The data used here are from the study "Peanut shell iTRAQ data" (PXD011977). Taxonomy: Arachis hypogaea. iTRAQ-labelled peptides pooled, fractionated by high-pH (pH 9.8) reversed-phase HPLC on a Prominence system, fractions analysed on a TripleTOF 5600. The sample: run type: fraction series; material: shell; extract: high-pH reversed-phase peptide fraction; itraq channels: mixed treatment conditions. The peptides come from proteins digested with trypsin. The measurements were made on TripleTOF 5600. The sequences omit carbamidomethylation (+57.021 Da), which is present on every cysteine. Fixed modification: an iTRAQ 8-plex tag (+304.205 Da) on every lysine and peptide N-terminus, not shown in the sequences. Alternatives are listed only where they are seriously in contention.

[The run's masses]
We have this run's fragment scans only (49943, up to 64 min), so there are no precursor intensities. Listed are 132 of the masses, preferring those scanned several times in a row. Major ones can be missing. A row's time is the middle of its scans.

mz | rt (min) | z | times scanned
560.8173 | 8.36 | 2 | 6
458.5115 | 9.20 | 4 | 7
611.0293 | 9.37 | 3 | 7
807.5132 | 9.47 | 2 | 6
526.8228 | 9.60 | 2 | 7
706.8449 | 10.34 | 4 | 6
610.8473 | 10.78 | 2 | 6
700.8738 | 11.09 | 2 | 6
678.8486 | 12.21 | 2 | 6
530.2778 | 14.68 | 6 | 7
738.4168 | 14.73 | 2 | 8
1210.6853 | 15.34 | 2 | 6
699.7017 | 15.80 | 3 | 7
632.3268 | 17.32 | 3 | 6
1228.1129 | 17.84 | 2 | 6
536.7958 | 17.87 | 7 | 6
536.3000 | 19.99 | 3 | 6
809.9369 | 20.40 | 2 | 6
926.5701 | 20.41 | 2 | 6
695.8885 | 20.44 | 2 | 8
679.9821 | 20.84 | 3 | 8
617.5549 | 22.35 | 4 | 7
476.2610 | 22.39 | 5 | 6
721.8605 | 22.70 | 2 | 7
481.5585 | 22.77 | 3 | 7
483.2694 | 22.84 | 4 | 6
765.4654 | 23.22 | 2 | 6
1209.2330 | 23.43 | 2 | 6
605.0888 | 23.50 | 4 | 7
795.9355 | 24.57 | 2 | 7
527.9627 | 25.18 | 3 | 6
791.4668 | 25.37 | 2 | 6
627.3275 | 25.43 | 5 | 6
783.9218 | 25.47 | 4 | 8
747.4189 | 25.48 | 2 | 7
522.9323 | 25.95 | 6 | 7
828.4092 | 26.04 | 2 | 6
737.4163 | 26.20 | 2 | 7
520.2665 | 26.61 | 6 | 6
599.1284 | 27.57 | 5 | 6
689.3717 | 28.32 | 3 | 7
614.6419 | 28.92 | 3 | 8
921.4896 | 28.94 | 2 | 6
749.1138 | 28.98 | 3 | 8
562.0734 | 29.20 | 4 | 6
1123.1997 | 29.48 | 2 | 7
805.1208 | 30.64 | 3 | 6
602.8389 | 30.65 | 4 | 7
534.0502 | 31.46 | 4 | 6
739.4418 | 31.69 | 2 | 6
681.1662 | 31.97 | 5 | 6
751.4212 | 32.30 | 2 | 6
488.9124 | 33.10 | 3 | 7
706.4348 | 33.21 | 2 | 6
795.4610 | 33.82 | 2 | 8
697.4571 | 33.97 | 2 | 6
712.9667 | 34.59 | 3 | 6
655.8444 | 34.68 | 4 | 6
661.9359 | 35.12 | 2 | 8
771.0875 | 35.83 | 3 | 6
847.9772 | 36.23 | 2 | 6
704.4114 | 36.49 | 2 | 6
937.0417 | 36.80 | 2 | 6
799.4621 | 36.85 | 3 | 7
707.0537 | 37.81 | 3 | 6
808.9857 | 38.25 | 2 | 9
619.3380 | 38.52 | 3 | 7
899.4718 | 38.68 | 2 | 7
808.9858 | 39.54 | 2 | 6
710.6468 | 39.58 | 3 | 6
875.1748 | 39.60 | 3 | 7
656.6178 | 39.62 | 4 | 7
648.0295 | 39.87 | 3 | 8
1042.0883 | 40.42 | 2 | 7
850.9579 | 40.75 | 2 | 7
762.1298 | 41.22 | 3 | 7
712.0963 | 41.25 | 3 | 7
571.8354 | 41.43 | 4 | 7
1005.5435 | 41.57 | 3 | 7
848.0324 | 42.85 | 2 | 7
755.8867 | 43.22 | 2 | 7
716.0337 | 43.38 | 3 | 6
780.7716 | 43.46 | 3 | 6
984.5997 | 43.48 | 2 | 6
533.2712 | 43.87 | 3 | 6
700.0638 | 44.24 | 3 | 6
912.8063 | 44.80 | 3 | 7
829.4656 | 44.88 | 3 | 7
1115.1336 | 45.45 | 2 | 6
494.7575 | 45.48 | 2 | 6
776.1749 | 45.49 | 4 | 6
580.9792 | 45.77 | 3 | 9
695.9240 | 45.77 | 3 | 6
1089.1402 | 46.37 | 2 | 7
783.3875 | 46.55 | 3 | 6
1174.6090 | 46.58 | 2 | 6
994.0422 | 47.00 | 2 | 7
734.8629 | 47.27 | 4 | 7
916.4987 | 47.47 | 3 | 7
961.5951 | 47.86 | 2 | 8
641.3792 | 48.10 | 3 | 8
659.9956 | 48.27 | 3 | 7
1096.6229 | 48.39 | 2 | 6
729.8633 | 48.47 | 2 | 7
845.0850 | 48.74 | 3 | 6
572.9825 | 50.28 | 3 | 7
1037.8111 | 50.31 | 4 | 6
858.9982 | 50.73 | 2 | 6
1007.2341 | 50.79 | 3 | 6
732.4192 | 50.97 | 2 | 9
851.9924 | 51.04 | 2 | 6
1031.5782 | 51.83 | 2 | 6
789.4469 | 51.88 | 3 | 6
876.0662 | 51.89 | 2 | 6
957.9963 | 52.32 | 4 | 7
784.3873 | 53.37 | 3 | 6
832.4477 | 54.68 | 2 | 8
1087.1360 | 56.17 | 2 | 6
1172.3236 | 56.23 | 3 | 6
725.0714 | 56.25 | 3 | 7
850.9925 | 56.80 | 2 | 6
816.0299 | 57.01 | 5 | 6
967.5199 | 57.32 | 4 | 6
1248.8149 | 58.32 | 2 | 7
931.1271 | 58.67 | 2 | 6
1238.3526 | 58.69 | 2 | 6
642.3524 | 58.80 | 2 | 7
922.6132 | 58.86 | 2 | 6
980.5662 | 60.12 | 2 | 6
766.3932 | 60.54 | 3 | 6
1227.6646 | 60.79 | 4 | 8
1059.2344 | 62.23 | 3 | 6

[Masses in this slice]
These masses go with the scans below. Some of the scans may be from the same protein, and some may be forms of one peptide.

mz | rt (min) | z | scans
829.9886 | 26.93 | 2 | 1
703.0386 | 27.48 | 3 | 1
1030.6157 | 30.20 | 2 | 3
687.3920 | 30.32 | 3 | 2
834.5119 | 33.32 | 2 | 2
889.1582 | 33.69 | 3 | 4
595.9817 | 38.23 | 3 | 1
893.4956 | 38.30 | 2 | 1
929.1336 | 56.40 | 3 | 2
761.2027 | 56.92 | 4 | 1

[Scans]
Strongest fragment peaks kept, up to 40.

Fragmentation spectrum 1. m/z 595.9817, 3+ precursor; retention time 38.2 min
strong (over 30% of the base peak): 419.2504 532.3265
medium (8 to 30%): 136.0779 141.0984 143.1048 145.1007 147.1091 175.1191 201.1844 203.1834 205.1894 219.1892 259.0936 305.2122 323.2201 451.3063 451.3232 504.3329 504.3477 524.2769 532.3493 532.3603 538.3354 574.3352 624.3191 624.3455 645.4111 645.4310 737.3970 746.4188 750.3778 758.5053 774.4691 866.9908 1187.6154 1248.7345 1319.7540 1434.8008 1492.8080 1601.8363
Assignments:
y1	175.1191
y4	524.2769
y6	750.3778
b3	624.3191
Y immonium	136.0779
tag ion	305.2122
Possible sequences:
1. DFGLISVPEVSYR | leaning

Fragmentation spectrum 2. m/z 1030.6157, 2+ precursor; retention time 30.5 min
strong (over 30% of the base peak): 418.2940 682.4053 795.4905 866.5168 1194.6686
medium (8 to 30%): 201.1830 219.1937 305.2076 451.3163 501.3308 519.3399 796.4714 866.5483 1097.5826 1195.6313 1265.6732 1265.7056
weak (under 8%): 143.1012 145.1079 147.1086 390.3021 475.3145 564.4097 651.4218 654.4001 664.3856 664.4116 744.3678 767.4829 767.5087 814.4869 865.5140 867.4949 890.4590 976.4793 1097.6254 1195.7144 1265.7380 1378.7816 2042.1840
Assignments:
y1	451.3163
y2	564.4097
y3	651.4218
y4	814.4869
y7	1097.6254
y8	1194.6686
y9	1265.7056
y10	1378.7816
b1	418.2940
b2	519.3399
b3	682.4053
b4	795.4905
b5	866.5168
y4-H2O	796.4714
b2-H2O	501.3308
b3-H2O	664.3856
a1	390.3021
a3	654.4001
Possible sequences:
1. ITYIAPPGEYSLK | confident

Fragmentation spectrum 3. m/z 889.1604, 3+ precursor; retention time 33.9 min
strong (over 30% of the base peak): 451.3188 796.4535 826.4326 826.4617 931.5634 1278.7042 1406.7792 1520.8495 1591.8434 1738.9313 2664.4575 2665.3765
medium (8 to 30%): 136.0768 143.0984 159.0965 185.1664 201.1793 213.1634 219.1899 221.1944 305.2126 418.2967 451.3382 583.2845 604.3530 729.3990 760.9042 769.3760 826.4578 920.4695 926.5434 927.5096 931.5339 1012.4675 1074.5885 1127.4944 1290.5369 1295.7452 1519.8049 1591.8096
Assignments:
y1	451.3188
y3	729.3990
y4	826.4617
y5	927.5096
y6	1074.5885
b1	418.2967
b5	931.5634
b7(2+)	604.3530
b9	1406.7792
b10	1520.8495
b11	1591.8434
b11(2+)	796.4535
b12	1738.9313
Y immonium	136.0768
tag ion	305.2126
Possible sequences:
1. LLREDYLAQNAFTPYDK | confident

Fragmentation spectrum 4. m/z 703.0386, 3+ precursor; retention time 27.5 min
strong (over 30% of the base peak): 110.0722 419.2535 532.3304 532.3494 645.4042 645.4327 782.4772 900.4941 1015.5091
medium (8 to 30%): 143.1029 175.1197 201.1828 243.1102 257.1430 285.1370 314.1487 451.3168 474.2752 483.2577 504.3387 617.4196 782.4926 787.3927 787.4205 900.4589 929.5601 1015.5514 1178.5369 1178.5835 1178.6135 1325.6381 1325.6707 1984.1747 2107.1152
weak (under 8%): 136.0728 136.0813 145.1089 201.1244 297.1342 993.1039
Assignments:
y1	175.1197
y4	474.2752
y7	787.3927
y8	900.4941
y9	1015.5091
y10	1178.5835
y11	1325.6381
b1	419.2535
b2	532.3304
b3	645.4327
b4	782.4772
b5	929.5601
a2	504.3387
a3	617.4196
parent	2107.1152
internal NQ	243.1102
internal HF	285.1370
H immonium	110.0722
Y immonium	136.0728
Possible sequences:
1. NIIHFYN[Deamidated]LANQAVER | confident

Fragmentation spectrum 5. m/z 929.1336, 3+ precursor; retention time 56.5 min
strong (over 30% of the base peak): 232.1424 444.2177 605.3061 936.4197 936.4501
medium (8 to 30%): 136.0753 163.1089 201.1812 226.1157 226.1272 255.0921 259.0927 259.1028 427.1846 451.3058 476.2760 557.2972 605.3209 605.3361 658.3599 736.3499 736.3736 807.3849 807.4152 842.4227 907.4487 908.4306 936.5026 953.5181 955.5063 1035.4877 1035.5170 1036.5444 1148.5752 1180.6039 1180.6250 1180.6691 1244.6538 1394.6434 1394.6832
Assignments:
y2	232.1424
y4	444.2177
y5	557.2972
y6	658.3599
y11	1244.6538
b2	476.2760
b3	605.3209
b4	736.3499
b5	807.3849
b6	936.4501
b7	1035.5170
b8	1148.5752
b10	1394.6434
y11-CH4SO	1180.6250
Possible sequences:
1. GNEMAEVLMDFPQLTM[Oxidation]TLPDGR | fairly confident
2. GNEMAEVLM[Oxidation]DFPQLTMTLPDGR | doubtful
The doubt is over which residue is modified.

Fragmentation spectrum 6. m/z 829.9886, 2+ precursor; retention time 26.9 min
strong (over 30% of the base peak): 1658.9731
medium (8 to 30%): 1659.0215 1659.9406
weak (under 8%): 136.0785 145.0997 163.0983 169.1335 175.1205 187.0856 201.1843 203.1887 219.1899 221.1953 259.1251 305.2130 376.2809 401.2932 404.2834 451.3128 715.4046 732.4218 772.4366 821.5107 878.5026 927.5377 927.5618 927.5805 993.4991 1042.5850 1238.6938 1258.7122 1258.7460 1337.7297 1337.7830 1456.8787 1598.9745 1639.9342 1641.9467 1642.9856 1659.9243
Assignments:
y1	175.1205
y3	401.2932
y8	927.5618
y9	1042.5850
b1	404.2834
b4	732.4218
b9	1258.7122
y11-NH3	1238.6938
b4-NH3	715.4046
a1	376.2809
tag ion	305.2130
Possible sequences:
1. VGRDNLIGEIIR | fairly confident

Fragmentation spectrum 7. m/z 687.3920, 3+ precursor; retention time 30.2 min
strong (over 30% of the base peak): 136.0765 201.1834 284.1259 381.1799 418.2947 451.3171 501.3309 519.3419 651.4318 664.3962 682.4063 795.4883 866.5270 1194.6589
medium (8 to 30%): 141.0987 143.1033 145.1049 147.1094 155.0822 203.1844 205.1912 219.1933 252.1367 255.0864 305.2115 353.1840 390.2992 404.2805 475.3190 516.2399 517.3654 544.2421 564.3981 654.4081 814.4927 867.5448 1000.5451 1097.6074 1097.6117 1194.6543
The same neutral mass as scan 2, in a different charge state and at about the same time. The peaks in common include scan 2's b4, b5, y1, y2, y3, y4, y7 and y8.
Assignments:
y1	451.3171
y2	564.3981
y3	651.4318
y4	814.4927
y6	1000.5451
y7	1097.6117
y8	1194.6589
b1	418.2947
b2	519.3419
b3	682.4063
b4	795.4883
b5	866.5270
b2-H2O	501.3309
b3-H2O	664.3962
a1	390.2992
a3	654.4081
internal PG	155.0822
Y immonium	136.0765
tag ion	305.2115
Possible sequences:
1. ITYIAPPGEYSLK | confident

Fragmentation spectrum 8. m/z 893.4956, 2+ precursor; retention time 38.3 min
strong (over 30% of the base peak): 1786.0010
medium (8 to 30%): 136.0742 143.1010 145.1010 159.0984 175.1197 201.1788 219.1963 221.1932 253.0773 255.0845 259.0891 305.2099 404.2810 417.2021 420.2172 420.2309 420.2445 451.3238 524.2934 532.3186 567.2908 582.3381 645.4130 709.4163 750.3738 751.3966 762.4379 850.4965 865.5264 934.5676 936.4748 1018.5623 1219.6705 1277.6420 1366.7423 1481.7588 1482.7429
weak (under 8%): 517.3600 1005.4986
Assignments:
y1	175.1197
y6	750.3738
y8	936.4748
y11	1219.6705
y12	1366.7423
b1	420.2445
b5	850.4965
Y immonium	136.0742
Possible sequences:
1. DFGLISVPEVSYR | fairly confident

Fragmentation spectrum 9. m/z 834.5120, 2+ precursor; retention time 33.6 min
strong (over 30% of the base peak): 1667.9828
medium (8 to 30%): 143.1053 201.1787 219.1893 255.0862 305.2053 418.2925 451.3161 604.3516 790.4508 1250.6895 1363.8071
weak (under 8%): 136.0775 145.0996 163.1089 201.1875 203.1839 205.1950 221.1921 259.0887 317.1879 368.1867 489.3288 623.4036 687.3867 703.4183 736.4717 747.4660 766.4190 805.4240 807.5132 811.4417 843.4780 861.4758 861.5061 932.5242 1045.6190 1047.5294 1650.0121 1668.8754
Assignments:
y1	451.3161
y3	623.4036
y4	736.4717
y5	807.5132
y10	1250.6895
b1	418.2925
b2	489.3288
b3	604.3516
b4	703.4183
b5	790.4508
b6	861.5061
b7	932.5242
b8	1045.6190
b6-H2O	843.4780
Possible sequences:
1. LADVSAAITAK | tentative
2. LADVSAALTAK | tentative
Leucine and isoleucine cannot be told apart here.

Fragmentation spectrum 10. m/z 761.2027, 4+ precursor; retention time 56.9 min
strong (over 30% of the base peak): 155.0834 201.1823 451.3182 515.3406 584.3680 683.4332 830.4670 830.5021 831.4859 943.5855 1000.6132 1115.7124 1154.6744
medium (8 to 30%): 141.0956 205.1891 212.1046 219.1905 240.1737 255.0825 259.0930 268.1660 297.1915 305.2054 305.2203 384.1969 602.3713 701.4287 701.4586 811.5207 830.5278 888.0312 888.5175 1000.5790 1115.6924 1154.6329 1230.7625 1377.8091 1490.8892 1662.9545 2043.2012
Assignments:
y1	451.3182
y7	1115.7124
y8	1230.7625
y9	1377.8091
y10	1490.8892
y12(2+)	831.4859
y13(2+)	888.0312
b2	515.3406
b3	602.3713
b4	701.4586
b5	830.5021
b6	943.5855
b7	1000.6132
b9	1154.6744
b3-H2O	584.3680
b4-H2O	683.4332
internal GP	155.0834
internal GPG	212.1046
internal LGP	268.1660
Possible sequences:
1. PLSVELGPGILGNIFDGIQRPLK | confident

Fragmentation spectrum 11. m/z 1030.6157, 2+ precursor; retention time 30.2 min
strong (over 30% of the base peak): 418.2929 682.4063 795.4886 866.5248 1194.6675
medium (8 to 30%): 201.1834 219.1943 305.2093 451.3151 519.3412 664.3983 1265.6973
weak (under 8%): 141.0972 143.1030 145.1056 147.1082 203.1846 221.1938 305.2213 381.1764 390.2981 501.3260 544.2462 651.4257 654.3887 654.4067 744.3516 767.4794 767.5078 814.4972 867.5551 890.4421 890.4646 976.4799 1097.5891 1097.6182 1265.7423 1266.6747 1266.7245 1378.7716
The same precursor as scan 2 and at about the same time. Recurring here: scan 2's b5, y1, y3, y4, y7, y8, y9 and y10.
Assignments:
y1	451.3151
y3	651.4257
y4	814.4972
y7	1097.6182
y8	1194.6675
y9	1265.6973
y10	1378.7716
b1	418.2929
b2	519.3412
b3	682.4063
b4	795.4886
b5	866.5248
b2-H2O	501.3260
b3-H2O	664.3983
a1	390.2981
a3	654.4067
internal PPGE	381.1764
tag ion	305.2093
Possible sequences:
1. ITYIAPPGEYSLK | confident

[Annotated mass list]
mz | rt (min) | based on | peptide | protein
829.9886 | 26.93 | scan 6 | VGRDNLIGEIIR | V-type proton ATPase catalytic subunit A (A0A445DLJ6)
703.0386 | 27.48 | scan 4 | NIIHFYN[Deamidated]LANQAVER | V-type proton ATPase catalytic subunit A (A0A445DLJ6)
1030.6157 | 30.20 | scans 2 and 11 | ITYIAPPGEYSLK | V-type proton ATPase catalytic subunit A (A0A445DLJ6)
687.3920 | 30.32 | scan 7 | ITYIAPPGEYSLK | V-type proton ATPase catalytic subunit A (A0A445DLJ6)
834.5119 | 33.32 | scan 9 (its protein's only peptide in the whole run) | LADVSAAITAK (I or L uncertain) | Very-long-chain 3-oxoacyl-CoA reductase (A0A444X096) (rests on one peptide)
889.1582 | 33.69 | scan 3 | LLREDYLAQNAFTPYDK | V-type proton ATPase catalytic subunit A (A0A445DLJ6)
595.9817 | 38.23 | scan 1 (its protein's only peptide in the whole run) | DFGLISVPEVSYR (uncertain) | protein-serine/threonine phosphatase (A0A444ZR02), if the peptide is right (rests on one peptide)
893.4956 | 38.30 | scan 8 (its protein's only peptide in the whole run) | DFGLISVPEVSYR | protein-serine/threonine phosphatase (A0A444ZR02) (rests on one peptide)
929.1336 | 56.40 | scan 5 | GNEMAEVLMDFPQLTM[Oxidation]TLPDGR (site uncertain) | V-type proton ATPase catalytic subunit A (A0A445DLJ6)
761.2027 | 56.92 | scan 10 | PLSVELGPGILGNIFDGIQRPLK | V-type proton ATPase catalytic subunit A (A0A445DLJ6)

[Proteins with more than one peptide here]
- Scans 2, 3, 4, 5, 6, 7, 10 and 11: 6 peptides of V-type proton ATPase catalytic subunit A (Ahy_A04g021649, A0A445DLJ6). These scans cover residues 132-143, 172-194, 262-274, 367-388, 601-617 and 630-644 of its 707 residues.